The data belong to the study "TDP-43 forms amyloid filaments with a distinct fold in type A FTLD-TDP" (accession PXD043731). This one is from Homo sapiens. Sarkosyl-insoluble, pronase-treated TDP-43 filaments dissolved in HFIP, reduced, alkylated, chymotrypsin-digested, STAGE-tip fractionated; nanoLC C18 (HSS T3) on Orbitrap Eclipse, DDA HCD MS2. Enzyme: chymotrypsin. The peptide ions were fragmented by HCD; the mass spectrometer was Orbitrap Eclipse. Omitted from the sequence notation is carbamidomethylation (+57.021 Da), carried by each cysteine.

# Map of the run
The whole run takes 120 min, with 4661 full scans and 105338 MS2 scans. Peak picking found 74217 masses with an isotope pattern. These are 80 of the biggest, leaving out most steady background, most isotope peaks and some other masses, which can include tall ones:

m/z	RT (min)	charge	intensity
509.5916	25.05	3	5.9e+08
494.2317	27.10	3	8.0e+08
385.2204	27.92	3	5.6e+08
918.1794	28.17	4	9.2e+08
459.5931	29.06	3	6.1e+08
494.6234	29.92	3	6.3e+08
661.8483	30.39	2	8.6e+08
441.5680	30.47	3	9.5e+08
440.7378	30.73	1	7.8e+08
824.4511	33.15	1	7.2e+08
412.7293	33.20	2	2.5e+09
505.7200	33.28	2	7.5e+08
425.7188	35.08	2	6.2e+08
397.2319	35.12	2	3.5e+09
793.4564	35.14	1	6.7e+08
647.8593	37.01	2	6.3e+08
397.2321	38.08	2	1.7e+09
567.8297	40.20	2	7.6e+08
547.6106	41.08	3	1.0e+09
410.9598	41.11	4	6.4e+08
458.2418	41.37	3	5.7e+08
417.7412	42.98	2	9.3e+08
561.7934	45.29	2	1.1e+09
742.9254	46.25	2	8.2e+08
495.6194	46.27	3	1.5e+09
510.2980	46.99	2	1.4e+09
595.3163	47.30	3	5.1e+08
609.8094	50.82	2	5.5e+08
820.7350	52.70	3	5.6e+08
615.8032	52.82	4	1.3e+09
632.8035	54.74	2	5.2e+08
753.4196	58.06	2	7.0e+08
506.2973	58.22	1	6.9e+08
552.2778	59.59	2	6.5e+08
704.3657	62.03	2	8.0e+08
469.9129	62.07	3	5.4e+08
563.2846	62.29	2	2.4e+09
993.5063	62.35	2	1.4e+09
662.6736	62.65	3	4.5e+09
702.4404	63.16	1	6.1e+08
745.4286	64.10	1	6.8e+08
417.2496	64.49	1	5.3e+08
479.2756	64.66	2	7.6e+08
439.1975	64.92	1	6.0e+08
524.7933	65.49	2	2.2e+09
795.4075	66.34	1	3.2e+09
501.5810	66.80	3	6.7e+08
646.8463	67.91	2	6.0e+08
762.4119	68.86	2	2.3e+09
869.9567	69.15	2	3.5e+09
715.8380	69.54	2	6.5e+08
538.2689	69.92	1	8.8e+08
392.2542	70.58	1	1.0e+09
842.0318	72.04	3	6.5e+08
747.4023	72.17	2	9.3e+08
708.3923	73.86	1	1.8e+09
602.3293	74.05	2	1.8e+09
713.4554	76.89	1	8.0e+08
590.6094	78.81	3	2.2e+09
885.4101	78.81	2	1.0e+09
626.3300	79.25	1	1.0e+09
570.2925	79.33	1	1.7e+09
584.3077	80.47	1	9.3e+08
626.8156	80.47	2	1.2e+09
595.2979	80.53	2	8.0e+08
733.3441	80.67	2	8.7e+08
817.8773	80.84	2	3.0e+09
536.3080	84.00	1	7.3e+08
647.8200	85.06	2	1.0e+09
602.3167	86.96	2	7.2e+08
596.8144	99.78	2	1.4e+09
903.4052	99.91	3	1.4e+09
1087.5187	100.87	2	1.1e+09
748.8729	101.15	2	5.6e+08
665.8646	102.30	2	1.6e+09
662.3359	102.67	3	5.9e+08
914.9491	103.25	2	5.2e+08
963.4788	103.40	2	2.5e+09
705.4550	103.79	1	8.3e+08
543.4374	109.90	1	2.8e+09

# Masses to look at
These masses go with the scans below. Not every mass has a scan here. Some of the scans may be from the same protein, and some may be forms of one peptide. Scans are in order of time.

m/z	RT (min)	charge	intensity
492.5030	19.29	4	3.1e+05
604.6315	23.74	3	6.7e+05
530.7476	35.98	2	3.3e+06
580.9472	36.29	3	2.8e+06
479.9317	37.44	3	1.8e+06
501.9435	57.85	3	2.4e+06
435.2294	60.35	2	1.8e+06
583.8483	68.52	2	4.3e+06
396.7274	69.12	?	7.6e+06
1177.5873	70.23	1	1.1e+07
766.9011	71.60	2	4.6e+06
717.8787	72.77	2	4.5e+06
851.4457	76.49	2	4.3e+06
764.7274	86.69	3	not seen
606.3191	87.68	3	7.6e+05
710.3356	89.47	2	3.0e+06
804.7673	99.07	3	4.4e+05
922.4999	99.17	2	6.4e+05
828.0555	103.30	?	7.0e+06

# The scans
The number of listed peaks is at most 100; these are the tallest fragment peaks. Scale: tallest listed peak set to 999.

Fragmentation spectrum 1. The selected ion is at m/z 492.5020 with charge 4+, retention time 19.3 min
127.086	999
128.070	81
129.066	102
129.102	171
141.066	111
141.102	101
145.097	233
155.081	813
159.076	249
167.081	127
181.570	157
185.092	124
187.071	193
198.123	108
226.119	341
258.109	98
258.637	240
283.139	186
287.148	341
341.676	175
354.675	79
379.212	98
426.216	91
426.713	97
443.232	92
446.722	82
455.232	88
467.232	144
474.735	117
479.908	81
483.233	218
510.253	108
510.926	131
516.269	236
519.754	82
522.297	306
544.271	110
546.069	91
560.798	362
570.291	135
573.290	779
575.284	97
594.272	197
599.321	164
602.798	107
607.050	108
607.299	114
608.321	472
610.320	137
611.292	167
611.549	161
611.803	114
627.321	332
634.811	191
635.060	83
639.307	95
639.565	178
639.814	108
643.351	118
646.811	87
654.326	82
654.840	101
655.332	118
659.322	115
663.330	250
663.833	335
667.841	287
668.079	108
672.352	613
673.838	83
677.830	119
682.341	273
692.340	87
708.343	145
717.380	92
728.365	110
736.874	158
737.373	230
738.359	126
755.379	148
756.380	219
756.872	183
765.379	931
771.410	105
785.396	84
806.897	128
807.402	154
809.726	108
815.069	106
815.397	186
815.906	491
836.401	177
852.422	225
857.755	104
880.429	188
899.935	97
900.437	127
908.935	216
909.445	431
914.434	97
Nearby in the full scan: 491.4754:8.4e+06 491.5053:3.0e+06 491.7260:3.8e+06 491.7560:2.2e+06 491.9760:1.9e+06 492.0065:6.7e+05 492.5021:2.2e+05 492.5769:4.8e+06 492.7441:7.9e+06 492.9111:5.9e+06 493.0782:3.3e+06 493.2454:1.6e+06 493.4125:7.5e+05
First choice: no reliable match

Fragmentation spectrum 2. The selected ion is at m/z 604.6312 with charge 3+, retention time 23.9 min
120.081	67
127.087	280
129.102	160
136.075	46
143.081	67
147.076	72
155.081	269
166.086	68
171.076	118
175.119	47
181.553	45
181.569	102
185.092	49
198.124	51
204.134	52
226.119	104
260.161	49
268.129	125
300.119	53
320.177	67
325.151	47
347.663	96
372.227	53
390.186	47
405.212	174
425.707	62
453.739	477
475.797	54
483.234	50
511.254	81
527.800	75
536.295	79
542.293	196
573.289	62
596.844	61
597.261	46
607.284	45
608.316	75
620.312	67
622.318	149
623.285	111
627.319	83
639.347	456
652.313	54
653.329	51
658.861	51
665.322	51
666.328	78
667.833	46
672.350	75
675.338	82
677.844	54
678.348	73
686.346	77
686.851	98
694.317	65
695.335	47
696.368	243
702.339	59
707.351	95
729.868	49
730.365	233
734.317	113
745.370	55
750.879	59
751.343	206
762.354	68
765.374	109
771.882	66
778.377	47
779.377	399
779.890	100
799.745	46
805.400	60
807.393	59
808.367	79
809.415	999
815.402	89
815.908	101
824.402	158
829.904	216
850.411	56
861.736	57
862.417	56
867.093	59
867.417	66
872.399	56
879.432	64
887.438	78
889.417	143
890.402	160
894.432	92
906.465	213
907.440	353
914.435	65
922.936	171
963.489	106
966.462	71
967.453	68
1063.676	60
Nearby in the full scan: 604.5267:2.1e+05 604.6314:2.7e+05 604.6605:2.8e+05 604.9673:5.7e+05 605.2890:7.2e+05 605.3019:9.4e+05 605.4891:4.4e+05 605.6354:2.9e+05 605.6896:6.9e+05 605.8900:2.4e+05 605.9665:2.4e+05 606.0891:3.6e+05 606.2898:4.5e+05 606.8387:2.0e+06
First choice: none found

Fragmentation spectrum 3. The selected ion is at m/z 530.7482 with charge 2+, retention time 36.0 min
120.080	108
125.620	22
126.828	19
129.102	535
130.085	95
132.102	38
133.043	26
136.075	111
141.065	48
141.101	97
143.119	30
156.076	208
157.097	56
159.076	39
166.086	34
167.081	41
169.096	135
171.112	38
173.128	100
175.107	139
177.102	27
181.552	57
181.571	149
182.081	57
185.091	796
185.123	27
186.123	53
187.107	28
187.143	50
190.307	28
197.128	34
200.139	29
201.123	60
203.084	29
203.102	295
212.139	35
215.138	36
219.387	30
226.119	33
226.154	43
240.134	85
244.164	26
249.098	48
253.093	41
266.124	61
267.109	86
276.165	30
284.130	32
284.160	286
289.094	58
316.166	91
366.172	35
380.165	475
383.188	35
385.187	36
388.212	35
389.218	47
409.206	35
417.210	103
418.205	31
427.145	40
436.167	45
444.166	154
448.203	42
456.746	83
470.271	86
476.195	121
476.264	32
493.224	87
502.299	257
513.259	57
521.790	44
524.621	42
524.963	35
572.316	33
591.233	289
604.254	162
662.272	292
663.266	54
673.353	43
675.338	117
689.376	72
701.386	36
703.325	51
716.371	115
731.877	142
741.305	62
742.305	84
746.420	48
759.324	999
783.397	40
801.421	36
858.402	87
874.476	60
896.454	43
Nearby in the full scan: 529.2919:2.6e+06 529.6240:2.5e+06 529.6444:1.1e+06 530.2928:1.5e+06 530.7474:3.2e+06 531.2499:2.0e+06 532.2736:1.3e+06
First choice: TTVPAFCQH, almost certain
Source protein: Protein EFR3 homolog B (EFR3B, Q9Y2G0)
Explained peaks: y1 at 156.076 | y3 at 444.166 | y4 at 591.233 | y5 at 662.272 | y6 at 759.324 | y6^2 at 380.165 | b2 at 203.102 | y2-H2O at 266.124 | y2-NH3 at 267.109 | b2-H2O at 185.091 | b3-H2O at 284.160 | a2 at 175.107 | int(PA-CO) at 141.101 | int(PA) at 169.096 | int(TV-CO) at 173.128 | int(VP) at 197.128 | int(TV) at 201.123 | int(CQ) at 289.094 | int(PAF) at 316.166 | int(FCQ) at 436.167 | int(PAFC) at 476.195 | int(PAFCQ) at 604.254 | immonium F at 120.080 | immonium C(cam) at 133.043

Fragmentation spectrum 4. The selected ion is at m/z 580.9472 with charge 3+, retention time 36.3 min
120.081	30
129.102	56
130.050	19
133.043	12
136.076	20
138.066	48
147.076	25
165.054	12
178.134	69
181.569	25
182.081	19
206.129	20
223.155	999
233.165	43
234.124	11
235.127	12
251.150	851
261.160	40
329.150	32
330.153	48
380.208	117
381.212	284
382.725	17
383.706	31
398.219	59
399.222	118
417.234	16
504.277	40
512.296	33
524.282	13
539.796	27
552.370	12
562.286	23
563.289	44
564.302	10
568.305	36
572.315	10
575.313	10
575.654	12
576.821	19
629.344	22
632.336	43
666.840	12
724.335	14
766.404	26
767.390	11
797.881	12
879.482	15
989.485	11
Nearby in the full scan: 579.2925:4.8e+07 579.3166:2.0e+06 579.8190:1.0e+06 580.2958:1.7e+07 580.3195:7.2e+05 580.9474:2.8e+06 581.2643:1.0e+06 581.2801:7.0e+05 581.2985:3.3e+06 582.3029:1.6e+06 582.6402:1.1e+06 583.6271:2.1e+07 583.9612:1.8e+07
First choice: MREIVHIQAGQCGNQ, about even or MREIVHLQAGQCGNQ, about even
Source protein: Tubulin beta-4B chain (TUBB4B, P68371) (or a close relative)
Explained peaks (best match): y1 at 147.076 | b5 at 629.344 | b6 at 766.404 | b6^2 at 383.706 | b7 at 879.482 | b8^2 at 504.277 | b9^2 at 539.796 | b10^2 at 568.305 | b11^2 at 632.336 | b14^2 at 797.881 | y1-NH3 at 130.050 | immonium C(cam) at 133.043

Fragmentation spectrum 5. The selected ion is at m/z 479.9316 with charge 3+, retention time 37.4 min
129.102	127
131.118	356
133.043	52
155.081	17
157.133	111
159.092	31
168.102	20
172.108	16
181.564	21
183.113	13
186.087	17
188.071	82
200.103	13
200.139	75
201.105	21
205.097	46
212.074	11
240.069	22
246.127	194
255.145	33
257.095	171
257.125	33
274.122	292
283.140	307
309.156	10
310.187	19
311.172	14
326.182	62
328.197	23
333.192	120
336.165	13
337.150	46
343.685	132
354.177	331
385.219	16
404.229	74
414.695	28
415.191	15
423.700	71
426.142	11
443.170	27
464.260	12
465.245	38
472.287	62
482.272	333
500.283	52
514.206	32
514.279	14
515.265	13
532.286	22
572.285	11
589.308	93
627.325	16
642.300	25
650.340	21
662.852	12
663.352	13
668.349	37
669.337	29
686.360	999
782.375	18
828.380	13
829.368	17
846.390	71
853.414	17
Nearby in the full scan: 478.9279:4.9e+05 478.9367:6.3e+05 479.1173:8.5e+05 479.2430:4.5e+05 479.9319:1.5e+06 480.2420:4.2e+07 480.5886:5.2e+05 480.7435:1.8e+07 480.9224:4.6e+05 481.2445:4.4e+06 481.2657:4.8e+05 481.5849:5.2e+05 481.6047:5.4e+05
First choice: LANLDRAPDPTVR, less likely or LLIPMSNTTLPHT, less likely
Source protein: Maestro heat-like repeat-containing protein family member 1 (MROH1, Q8NDA8), if the peptide is right
Explained peaks (best match): y4 at 472.287 | y11^2 at 627.325 | y12^2 at 662.852 | b10^2 at 532.286 | b6-H2O^2 at 333.192 | a2 at 157.133 | y12^2 M+1 at 663.352

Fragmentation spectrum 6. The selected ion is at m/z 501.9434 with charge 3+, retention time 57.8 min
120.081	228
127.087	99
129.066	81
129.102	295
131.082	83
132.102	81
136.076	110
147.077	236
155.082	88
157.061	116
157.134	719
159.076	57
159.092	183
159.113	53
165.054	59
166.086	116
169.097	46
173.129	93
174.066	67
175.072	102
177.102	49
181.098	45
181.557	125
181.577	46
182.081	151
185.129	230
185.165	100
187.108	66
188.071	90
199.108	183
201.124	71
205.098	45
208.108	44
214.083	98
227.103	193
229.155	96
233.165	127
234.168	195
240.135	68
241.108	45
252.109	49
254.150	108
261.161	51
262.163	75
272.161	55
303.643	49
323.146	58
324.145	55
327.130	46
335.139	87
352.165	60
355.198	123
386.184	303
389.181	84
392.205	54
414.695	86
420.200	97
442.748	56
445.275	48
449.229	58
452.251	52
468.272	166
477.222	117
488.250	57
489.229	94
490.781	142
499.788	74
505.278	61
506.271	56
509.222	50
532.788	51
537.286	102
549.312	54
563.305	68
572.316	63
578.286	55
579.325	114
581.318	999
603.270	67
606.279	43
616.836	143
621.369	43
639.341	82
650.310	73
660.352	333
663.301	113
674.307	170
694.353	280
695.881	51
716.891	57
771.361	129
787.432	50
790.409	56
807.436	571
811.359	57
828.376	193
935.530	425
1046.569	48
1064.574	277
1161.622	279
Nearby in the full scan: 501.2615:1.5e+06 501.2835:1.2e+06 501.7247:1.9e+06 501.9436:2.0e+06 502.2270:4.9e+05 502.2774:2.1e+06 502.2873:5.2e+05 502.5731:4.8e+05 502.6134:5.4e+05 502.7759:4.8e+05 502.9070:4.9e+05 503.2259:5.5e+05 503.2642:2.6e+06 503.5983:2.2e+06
First choice: ALSAPEKLDRIGAY, almost certain
Source protein: Protein EFR3 homolog B (EFR3B, Q9Y2G0)
Explained peaks: y1 at 182.081 | y5 at 579.325 | y6 at 694.353 | y7 at 807.436 | y8 at 935.530 | y8^2 at 468.272 | y9 at 1064.574 | y9^2 at 532.788 | y10 at 1161.622 | y10^2 at 581.318 | y11^2 at 616.836 | y12^2 at 660.352 | y13^2 at 716.891 | b2 at 185.129 | b3 at 272.161 | y7-NH3 at 790.409 | y9-H2O at 1046.569 | y10-H2O^2 at 572.316 | b3-H2O at 254.150 | a2 at 157.134 | int(GA) at 129.066 | int(SA-CO) at 131.082 | int(SA) at 159.076 | int(AP) at 169.097 | int(LS-CO) at 173.129 | int(PE-CO) at 199.108 | int(LS) at 201.124 | int(PE) at 227.103 | int(PEK) at 355.198 | immonium Y at 136.076

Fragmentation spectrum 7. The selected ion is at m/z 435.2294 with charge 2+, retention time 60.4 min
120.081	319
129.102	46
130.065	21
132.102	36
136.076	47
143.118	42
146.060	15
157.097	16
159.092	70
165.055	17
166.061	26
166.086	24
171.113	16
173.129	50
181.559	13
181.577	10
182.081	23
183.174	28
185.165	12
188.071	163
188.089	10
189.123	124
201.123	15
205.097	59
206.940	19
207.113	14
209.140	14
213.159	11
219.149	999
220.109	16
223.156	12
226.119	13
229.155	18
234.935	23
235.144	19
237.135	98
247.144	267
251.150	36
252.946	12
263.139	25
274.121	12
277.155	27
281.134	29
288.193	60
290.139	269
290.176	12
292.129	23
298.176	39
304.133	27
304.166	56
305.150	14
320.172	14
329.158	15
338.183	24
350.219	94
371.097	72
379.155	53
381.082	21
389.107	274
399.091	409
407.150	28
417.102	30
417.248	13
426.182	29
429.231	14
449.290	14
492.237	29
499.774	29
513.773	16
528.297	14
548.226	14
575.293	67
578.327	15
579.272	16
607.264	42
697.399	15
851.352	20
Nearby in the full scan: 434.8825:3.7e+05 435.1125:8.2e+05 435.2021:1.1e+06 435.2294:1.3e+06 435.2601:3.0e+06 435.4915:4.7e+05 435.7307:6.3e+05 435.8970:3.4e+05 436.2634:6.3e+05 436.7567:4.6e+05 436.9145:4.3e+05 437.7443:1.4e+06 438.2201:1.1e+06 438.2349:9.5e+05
First choice: VHLVESW, more likely than not
Source protein: Maestro heat-like repeat-containing protein family member 1 (MROH1, Q8NDA8), if the peptide is right
Explained peaks: y1 at 205.097 | y2 at 292.129 | b2 at 237.135 | b3 at 350.219 | b4 at 449.290 | b5 at 578.327 | y2-H2O at 274.121 | a2 at 209.140 | immonium W at 159.092

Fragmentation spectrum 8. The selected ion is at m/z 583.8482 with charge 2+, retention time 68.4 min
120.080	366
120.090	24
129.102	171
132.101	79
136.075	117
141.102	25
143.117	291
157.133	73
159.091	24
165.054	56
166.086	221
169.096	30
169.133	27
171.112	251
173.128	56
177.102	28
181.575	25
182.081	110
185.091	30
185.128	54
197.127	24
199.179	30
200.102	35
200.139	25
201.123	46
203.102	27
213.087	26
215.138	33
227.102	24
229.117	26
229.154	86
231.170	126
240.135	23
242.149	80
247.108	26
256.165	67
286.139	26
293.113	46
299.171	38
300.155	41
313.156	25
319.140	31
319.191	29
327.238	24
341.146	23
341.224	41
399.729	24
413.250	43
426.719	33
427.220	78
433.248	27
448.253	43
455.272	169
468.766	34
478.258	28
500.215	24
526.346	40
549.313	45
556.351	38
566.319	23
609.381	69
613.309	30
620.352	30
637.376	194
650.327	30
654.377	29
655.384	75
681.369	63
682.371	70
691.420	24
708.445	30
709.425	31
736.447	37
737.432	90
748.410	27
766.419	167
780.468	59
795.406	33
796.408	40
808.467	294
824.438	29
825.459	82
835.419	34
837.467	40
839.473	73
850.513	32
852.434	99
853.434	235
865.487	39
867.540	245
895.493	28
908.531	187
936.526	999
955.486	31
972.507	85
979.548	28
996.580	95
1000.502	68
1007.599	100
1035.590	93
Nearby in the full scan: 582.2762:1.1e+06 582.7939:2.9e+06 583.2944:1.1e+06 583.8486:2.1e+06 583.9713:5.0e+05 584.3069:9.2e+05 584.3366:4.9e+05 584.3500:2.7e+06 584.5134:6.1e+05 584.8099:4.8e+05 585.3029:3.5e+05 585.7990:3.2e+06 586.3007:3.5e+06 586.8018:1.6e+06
First choice: AVEPRLAAQVL, almost certain
Source protein: Maestro heat-like repeat-containing protein family member 1 (MROH1, Q8NDA8)
Explained peaks: y1 at 132.101 | y2 at 231.170 | y8 at 867.540 | y9 at 996.580 | b2 at 171.112 | b3 at 300.155 | b7 at 737.432 | b8 at 808.467 | b9 at 936.526 | b9^2 at 468.766 | b10 at 1035.590 | y8-NH3 at 850.513 | y9-NH3 at 979.548 | a2 at 143.117 | a8 at 780.468 | a9 at 908.531 | a10 at 1007.599 | int(LAA) at 256.165 | int(AQV) at 299.171 | int(PRLAAQ) at 637.376
Likely also present: RAINPENGFF, charge 2, m/z 582.79; its peaks: y1 at 166.086 | y2 at 313.156 | b4 at 455.272 | b6 at 681.369 | b7 at 795.406 | b8 at 852.434

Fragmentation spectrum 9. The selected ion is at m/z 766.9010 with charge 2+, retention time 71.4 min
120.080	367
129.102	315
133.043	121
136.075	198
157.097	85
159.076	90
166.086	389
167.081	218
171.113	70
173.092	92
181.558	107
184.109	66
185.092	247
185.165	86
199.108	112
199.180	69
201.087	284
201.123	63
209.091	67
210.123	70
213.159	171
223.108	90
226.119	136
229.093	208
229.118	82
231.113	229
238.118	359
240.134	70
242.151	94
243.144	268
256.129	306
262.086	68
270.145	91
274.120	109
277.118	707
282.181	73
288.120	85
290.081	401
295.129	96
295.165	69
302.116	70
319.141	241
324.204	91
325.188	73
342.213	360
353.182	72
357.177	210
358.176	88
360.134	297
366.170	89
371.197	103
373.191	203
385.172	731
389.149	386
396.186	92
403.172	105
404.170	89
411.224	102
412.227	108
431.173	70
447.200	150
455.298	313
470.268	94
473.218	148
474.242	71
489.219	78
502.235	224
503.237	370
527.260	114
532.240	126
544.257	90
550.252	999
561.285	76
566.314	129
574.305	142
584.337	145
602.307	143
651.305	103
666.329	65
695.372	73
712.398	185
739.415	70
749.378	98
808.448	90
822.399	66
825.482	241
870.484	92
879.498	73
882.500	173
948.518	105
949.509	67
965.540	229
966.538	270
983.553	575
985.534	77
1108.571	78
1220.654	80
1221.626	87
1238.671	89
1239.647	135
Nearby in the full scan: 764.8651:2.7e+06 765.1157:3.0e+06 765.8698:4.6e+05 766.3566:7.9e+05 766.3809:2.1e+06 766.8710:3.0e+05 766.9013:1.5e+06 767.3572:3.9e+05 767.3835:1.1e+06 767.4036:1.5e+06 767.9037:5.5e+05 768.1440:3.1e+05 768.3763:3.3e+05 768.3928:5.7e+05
First choice: NKVIEQLGTPSAEF, almost certain
Source protein: Mitogen-activated protein kinase 9 (MAPK9, P45984)
Explained peaks: y1 at 166.086 | y2 at 295.129 | y3 at 366.170 | y5 at 550.252 | y6 at 651.305 | b2 at 243.144 | b3 at 342.213 | b4 at 455.298 | b5 at 584.337 | b6 at 712.398 | b7 at 825.482 | b8 at 882.500 | b9 at 983.553 | b12 at 1238.671 | y2-H2O at 277.118 | y5-H2O at 532.240 | b2-NH3 at 226.119 | b3-H2O at 324.204 | b3-NH3 at 325.188 | b6-NH3 at 695.372 | b7-NH3 at 808.448 | b9-H2O at 965.540 | b12-H2O at 1220.654 | int(GTP-H2O) at 238.118 | int(GTP) at 256.129 | int(SAE) at 288.120 | int(TPSA) at 357.177 | int(PSAE) at 385.172 | immonium F at 120.080 | b9-H2O M+1 at 966.538

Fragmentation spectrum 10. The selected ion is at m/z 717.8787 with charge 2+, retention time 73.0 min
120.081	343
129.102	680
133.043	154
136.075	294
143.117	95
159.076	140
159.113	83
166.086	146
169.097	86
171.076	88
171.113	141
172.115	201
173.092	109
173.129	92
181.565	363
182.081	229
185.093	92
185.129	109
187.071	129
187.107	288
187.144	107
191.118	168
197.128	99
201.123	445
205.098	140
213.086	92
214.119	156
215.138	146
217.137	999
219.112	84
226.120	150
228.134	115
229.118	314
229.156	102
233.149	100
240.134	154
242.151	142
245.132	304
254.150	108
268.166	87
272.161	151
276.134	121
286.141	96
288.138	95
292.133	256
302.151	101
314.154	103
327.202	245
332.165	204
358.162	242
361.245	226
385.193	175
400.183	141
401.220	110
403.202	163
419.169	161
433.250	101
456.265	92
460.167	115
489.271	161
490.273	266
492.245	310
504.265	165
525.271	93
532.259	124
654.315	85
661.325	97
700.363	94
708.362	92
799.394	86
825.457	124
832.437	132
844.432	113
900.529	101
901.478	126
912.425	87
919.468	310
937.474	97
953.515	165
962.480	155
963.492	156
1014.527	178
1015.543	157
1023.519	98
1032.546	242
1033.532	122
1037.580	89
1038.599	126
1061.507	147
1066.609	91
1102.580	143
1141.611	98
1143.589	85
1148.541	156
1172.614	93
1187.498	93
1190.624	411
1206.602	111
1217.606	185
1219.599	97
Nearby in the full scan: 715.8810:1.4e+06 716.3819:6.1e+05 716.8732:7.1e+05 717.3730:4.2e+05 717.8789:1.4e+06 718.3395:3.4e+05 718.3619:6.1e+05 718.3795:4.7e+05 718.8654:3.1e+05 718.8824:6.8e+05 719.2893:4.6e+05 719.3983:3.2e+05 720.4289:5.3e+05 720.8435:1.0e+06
First choice: MLSALSQEDVKTL, almost certain
Source protein: GTPase Era, mitochondrial (ERAL1, O75616)
Explained peaks: y2 at 233.149 | y3 at 361.245 | y7 at 832.437 | y8 at 919.468 | y9 at 1032.546 | y11 at 1190.624 | b2 at 245.132 | b3 at 332.165 | b4 at 403.202 | y2-H2O at 215.138 | y8-H2O at 901.478 | y9-H2O at 1014.527 | y9-NH3 at 1015.543 | y11-H2O at 1172.614 | b3-H2O at 314.154 | b4-H2O at 385.193 | a2 at 217.137 | int(LSA-H2O) at 254.150 | int(LSA) at 272.161 | int(SQED) at 460.167

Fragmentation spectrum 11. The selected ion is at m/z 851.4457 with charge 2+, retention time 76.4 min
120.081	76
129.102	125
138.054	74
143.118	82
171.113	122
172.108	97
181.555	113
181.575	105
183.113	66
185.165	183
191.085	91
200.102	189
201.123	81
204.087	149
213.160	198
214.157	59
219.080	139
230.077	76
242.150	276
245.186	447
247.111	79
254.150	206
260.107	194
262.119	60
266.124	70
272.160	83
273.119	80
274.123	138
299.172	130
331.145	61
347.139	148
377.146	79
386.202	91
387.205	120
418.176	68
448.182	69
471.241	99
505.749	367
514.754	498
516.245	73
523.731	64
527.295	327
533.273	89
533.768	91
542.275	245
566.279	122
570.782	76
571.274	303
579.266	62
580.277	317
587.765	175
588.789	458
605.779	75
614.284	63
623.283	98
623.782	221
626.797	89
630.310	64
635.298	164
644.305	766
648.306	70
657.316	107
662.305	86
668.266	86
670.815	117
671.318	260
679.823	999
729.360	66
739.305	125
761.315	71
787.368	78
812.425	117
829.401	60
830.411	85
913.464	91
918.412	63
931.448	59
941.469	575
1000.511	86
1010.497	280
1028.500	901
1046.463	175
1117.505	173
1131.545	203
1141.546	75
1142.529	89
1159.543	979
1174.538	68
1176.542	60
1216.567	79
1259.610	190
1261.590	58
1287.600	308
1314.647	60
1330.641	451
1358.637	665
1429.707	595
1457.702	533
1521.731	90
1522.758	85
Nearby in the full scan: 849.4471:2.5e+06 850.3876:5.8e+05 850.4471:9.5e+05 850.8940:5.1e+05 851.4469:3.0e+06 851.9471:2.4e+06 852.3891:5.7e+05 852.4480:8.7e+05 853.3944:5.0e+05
First choice: LQERPSTESMQAVIL, almost certain
Source protein: Leucine-rich repeat-containing protein 14 (LRRC14, Q15048)
Explained peaks: y2 at 245.186 | b2 at 242.150 | b4 at 527.295 | b7 at 812.425 | b8 at 941.469 | b8^2 at 471.241 | b9 at 1028.500 | b9^2 at 514.754 | b10 at 1159.543 | b10^2 at 580.277 | b11 at 1287.600 | b11^2 at 644.305 | b12 at 1358.637 | b12^2 at 679.823 | b13 at 1457.702 | b13^2 at 729.360 | b9-H2O at 1010.497 | b9-H2O^2 at 505.749 | b10-H2O^2 at 571.274 | b11-H2O^2 at 635.298 | b12-H2O^2 at 670.815 | a2 at 214.157 | a9 at 1000.511 | a10 at 1131.545 | a11 at 1259.610 | a12 at 1330.641 | a13 at 1429.707 | int(AV-CO) at 143.118 | int(AV) at 171.113 | int(QA-CO) at 172.108 | int(VI-CO) at 185.165 | int(SM-CO) at 191.085 | int(QA) at 200.102 | int(VI) at 213.160 | int(SM) at 219.080 | int(MQ) at 260.107 | int(QAV) at 299.172 | int(MQA) at 331.145 | int(SMQ) at 347.139 | int(SMQA) at 418.176

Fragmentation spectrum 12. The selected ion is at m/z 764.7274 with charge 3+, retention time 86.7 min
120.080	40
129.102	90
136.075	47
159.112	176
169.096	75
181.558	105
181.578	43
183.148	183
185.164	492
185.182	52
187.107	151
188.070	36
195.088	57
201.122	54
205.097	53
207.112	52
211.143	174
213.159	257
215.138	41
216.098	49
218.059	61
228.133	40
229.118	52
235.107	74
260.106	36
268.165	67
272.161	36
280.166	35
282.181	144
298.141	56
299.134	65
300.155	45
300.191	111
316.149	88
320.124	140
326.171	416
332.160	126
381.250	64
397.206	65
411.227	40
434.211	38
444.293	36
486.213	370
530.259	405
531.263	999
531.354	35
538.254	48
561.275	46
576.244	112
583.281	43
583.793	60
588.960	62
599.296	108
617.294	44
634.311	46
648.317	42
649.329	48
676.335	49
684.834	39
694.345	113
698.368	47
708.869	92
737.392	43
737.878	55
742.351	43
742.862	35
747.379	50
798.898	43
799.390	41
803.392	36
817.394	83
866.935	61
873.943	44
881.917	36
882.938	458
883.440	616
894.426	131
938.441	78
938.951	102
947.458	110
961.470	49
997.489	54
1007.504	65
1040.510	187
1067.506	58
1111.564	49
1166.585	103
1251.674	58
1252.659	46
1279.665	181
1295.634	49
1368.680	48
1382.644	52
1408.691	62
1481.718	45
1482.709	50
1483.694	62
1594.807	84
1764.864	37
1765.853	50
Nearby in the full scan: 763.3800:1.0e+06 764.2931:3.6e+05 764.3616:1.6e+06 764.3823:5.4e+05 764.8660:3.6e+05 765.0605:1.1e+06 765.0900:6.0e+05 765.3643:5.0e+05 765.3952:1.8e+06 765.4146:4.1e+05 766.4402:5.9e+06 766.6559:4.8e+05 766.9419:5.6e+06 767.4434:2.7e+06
First choice: LVSVEPALDEQARADVIHGCL, almost certain
Source protein: Maestro heat-like repeat-containing protein family member 1 (MROH1, Q8NDA8)
Explained peaks: y4 at 486.213 | y5 at 599.296 | y5^2 at 300.155 | y6 at 698.368 | y10 at 1111.564 | y12 at 1368.680 | y12^2 at 684.834 | y13 at 1483.694 | y13^2 at 742.351 | y14^2 at 798.898 | y16 at 1764.864 | y16^2 at 882.938 | y17^2 at 947.458 | b2 at 213.159 | b3 at 300.191 | b12 at 1252.659 | b15 at 1594.807 | y12-NH3^2 at 676.335 | y16-H2O^2 at 873.943 | y17-H2O^2 at 938.441 | y17-NH3^2 at 938.951 | b3-H2O at 282.181 | b4-H2O at 381.250 | a2 at 185.164 | int(EPA) at 298.141 | int(SVE) at 316.149 | int(VEP) at 326.171 | int(VEPA) at 397.206 | y16^2 M+1 at 883.440 | y16 M+1 at 1765.853

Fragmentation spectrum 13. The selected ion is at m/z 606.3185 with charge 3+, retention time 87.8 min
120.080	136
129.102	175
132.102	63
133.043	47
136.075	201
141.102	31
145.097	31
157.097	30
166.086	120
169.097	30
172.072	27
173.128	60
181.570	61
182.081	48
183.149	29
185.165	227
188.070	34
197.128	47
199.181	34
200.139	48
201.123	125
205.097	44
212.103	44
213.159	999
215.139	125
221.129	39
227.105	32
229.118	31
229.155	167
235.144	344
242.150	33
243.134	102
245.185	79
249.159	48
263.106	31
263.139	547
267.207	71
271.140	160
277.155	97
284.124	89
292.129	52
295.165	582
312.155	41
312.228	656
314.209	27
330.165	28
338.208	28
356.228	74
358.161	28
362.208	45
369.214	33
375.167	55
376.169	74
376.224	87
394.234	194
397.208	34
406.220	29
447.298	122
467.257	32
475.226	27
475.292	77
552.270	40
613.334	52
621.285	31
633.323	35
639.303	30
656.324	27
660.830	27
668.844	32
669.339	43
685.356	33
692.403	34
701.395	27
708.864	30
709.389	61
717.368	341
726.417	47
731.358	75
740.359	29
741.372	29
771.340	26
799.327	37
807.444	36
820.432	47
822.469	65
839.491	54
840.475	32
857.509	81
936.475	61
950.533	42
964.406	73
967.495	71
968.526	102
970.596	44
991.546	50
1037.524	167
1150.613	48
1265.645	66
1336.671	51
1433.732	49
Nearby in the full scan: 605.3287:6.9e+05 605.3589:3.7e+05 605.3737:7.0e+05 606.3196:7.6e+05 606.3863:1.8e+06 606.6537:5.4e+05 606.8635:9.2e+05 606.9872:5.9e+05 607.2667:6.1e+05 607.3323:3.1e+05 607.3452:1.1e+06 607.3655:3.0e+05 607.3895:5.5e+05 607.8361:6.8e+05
First choice: VGNLPADITEDEFKRL, almost certain
Source protein: Splicing factor, proline- and glutamine-rich (SFPQ, P23246)
Explained peaks: y1 at 132.102 | y5 at 692.403 | y6 at 807.444 | y7 at 936.475 | y8 at 1037.524 | y9 at 1150.613 | y10 at 1265.645 | y10^2 at 633.323 | y11 at 1336.671 | y11^2 at 668.844 | y12 at 1433.732 | y12^2 at 717.368 | b2 at 157.097 | b3 at 271.140 | y3-NH3^2 at 200.139 | y12-NH3^2 at 708.864 | a2 at 129.102 | immonium F at 120.080

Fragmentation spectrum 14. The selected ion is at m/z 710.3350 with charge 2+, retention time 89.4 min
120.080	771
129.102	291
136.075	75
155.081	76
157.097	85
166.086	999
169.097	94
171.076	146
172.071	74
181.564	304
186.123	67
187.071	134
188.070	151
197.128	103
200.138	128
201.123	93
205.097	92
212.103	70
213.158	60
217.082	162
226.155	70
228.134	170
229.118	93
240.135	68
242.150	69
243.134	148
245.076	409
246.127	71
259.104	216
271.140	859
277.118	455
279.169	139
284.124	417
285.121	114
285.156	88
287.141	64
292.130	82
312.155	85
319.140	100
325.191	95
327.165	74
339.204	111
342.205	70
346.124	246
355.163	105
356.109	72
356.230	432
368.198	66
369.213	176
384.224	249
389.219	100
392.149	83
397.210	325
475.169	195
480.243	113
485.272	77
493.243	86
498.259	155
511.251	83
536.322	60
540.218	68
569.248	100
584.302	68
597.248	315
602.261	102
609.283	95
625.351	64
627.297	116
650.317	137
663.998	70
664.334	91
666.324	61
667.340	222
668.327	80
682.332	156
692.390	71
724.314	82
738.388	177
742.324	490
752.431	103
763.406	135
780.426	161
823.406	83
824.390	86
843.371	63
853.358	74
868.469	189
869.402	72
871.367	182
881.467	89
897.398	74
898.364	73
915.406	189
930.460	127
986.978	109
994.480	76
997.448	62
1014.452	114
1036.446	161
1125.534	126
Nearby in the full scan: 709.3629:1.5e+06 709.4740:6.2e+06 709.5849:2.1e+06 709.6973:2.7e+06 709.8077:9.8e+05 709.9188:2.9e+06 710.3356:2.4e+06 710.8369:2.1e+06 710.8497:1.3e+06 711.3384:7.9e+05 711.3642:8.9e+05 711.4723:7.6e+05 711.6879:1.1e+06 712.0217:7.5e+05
Relative to scan 13, the neutral mass is about 397.28 Da lighter. Shared peaks include that scan's b2 and b3. Moved by the same mass: that scan's y12 to 1036.446 (y9 here).
First choice: VGNLPADITEDEF, almost certain
Source protein: Splicing factor, proline- and glutamine-rich (SFPQ, P23246)
Explained peaks: y1 at 166.086 | y9 at 1036.446 | b2 at 157.097 | b3 at 271.140 | b4 at 384.224 | b7 at 667.340 | b8 at 780.426 | b9 at 881.467 | b11 at 1125.534 | y2-H2O at 277.118 | y3-H2O at 392.149 | b7-NH3 at 650.317 | a2 at 129.102 | a4 at 356.230 | a8 at 752.431 | int(PAD) at 284.124 | int(GNL) at 285.156 | int(TED) at 346.124 | int(LPAD) at 397.210 | int(TEDE) at 475.169 | int(PADIT) at 498.259 | int(PADITE) at 627.297 | immonium F at 120.080

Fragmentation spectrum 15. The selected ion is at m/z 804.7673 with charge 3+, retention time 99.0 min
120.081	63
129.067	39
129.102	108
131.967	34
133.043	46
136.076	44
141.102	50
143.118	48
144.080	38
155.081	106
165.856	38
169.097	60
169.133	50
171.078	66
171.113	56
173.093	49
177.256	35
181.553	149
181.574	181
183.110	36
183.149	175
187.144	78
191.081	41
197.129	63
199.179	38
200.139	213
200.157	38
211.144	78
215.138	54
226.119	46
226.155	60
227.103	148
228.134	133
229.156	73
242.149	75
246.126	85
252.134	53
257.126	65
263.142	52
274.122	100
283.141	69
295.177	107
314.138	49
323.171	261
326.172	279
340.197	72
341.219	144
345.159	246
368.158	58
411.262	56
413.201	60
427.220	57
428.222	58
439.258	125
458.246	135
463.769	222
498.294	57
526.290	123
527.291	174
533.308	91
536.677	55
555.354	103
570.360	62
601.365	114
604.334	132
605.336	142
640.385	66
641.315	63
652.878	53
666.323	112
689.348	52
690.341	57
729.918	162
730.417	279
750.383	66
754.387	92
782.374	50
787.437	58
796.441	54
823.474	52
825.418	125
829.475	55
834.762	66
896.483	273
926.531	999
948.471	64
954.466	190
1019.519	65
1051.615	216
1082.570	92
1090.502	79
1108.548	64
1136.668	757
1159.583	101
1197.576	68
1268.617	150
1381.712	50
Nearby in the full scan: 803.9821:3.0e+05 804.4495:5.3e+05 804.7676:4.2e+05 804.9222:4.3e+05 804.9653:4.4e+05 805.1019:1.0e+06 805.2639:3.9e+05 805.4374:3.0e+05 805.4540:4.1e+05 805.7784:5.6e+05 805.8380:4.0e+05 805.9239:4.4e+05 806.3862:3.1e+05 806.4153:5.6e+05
First choice: IAQQQGGAAEPGPAPIPVEVRVDL, highly likely
Source protein: Leucine-rich repeat-containing protein 14 (LRRC14, Q15048)
Explained peaks: y5 at 601.365 | y6 at 730.417 | y7 at 829.475 | y8 at 926.531 | y8^2 at 463.769 | y10 at 1136.668 | y12^2 at 652.878 | y14^2 at 729.918 | b8 at 754.387 | b9 at 825.418 | b10 at 954.466 | b12 at 1108.548 | b3-H2O at 295.177 | b7-NH3 at 666.323 | int(GPA) at 226.119 | int(PGP) at 252.134 | int(GGAA) at 257.126 | int(PGPA) at 323.171 | int(PVE) at 326.172 | int(IPVE) at 439.258 | int(PGPAPI) at 533.308

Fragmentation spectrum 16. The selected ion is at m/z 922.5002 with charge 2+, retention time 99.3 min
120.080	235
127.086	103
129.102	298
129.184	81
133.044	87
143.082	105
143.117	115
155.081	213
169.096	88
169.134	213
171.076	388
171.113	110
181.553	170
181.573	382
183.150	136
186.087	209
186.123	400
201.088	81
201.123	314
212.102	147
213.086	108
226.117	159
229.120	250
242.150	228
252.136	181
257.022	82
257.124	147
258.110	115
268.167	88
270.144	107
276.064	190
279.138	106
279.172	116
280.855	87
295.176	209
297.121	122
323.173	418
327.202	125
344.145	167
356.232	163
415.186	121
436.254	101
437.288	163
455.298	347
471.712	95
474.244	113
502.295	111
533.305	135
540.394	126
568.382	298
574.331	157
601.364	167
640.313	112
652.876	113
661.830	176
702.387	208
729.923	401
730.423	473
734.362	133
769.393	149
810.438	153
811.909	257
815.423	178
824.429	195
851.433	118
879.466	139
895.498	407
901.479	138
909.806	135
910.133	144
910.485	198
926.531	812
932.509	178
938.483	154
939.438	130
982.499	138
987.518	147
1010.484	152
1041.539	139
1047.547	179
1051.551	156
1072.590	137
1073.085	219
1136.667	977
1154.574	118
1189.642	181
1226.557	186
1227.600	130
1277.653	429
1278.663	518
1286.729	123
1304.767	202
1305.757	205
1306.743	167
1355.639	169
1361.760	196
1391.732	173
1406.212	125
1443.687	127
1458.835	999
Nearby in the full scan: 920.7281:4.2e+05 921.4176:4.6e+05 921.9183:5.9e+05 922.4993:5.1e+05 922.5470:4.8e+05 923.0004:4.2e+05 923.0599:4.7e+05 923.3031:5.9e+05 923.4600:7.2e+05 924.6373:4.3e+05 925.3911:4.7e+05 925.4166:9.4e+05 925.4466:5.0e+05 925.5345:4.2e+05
Against scan 15, this peptide measures about 568.29 Da lighter. Recurring here: scan 15's y5, y6, y8, y10, y12^2 and y14^2. Shifted by that mass: scan 15's b8 to 186.087 (b3 here), b9 to 257.124 (b4 here).
First choice: GGAAEPGPAPIPVEVRVDL, almost certain
Source protein: Leucine-rich repeat-containing protein 14 (LRRC14, Q15048)
Explained peaks: y4 at 502.295 | y5 at 601.364 | y6 at 730.423 | y8 at 926.531 | y10 at 1136.667 | y12 at 1304.767 | y12^2 at 652.876 | y13 at 1361.760 | y14 at 1458.835 | y14^2 at 729.923 | b3 at 186.087 | b4 at 257.124 | y2-H2O at 229.120 | y12-H2O at 1286.729 | int(GPA) at 226.117 | int(PGP) at 252.136 | int(PGPA) at 323.173 | int(PGPAPI) at 533.305

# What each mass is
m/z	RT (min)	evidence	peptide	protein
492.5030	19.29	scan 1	not assigned	-
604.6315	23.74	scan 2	not assigned	-
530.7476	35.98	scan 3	TTVPAFCQH	EFR3B
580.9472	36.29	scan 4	MREIVHIQAGQCGNQ (I or L uncertain)	TUBB4B (or a close relative)
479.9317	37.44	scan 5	LANLDRAPDPTVR (only a guess)	MROH1, if the peptide is right
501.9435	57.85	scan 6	ALSAPEKLDRIGAY	EFR3B
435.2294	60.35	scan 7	VHLVESW (uncertain)	MROH1, if the peptide is right
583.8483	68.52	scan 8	AVEPRLAAQVL	MROH1
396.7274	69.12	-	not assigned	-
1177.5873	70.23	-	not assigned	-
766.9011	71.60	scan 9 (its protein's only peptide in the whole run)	NKVIEQLGTPSAEF	MAPK9 (rests on one peptide)
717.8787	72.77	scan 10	MLSALSQEDVKTL	ERAL1
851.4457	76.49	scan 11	LQERPSTESMQAVIL	LRRC14
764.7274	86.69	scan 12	LVSVEPALDEQARADVIHGCL	MROH1
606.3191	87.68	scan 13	VGNLPADITEDEFKRL	SFPQ
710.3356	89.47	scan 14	VGNLPADITEDEF	SFPQ
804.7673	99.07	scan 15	IAQQQGGAAEPGPAPIPVEVRVDL	LRRC14
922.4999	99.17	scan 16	GGAAEPGPAPIPVEVRVDL	LRRC14
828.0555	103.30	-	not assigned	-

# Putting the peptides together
- Scans 3 and 6: 2 peptides of Protein EFR3 homolog B (EFR3B, Q9Y2G0). These scans cover residues 43-56 and 607-615 of its 817 residues.
- Scans 8 and 12: 2 peptides of Maestro heat-like repeat-containing protein family member 1 (MROH1, Q8NDA8). These scans cover residues 851-871 and 1153-1163 of its 1641 residues. Scans 5 and 7 may belong here too.
- Scans 11, 15 and 16: 3 peptides of Leucine-rich repeat-containing protein 14 (LRRC14, Q15048). These scans cover residues 76-90 and 148-171 of its 493 residues.
- Scans 13 and 14: 2 peptides of Splicing factor, proline- and glutamine-rich (SFPQ, P23246). These scans cover residues 301-316 of its 707 residues.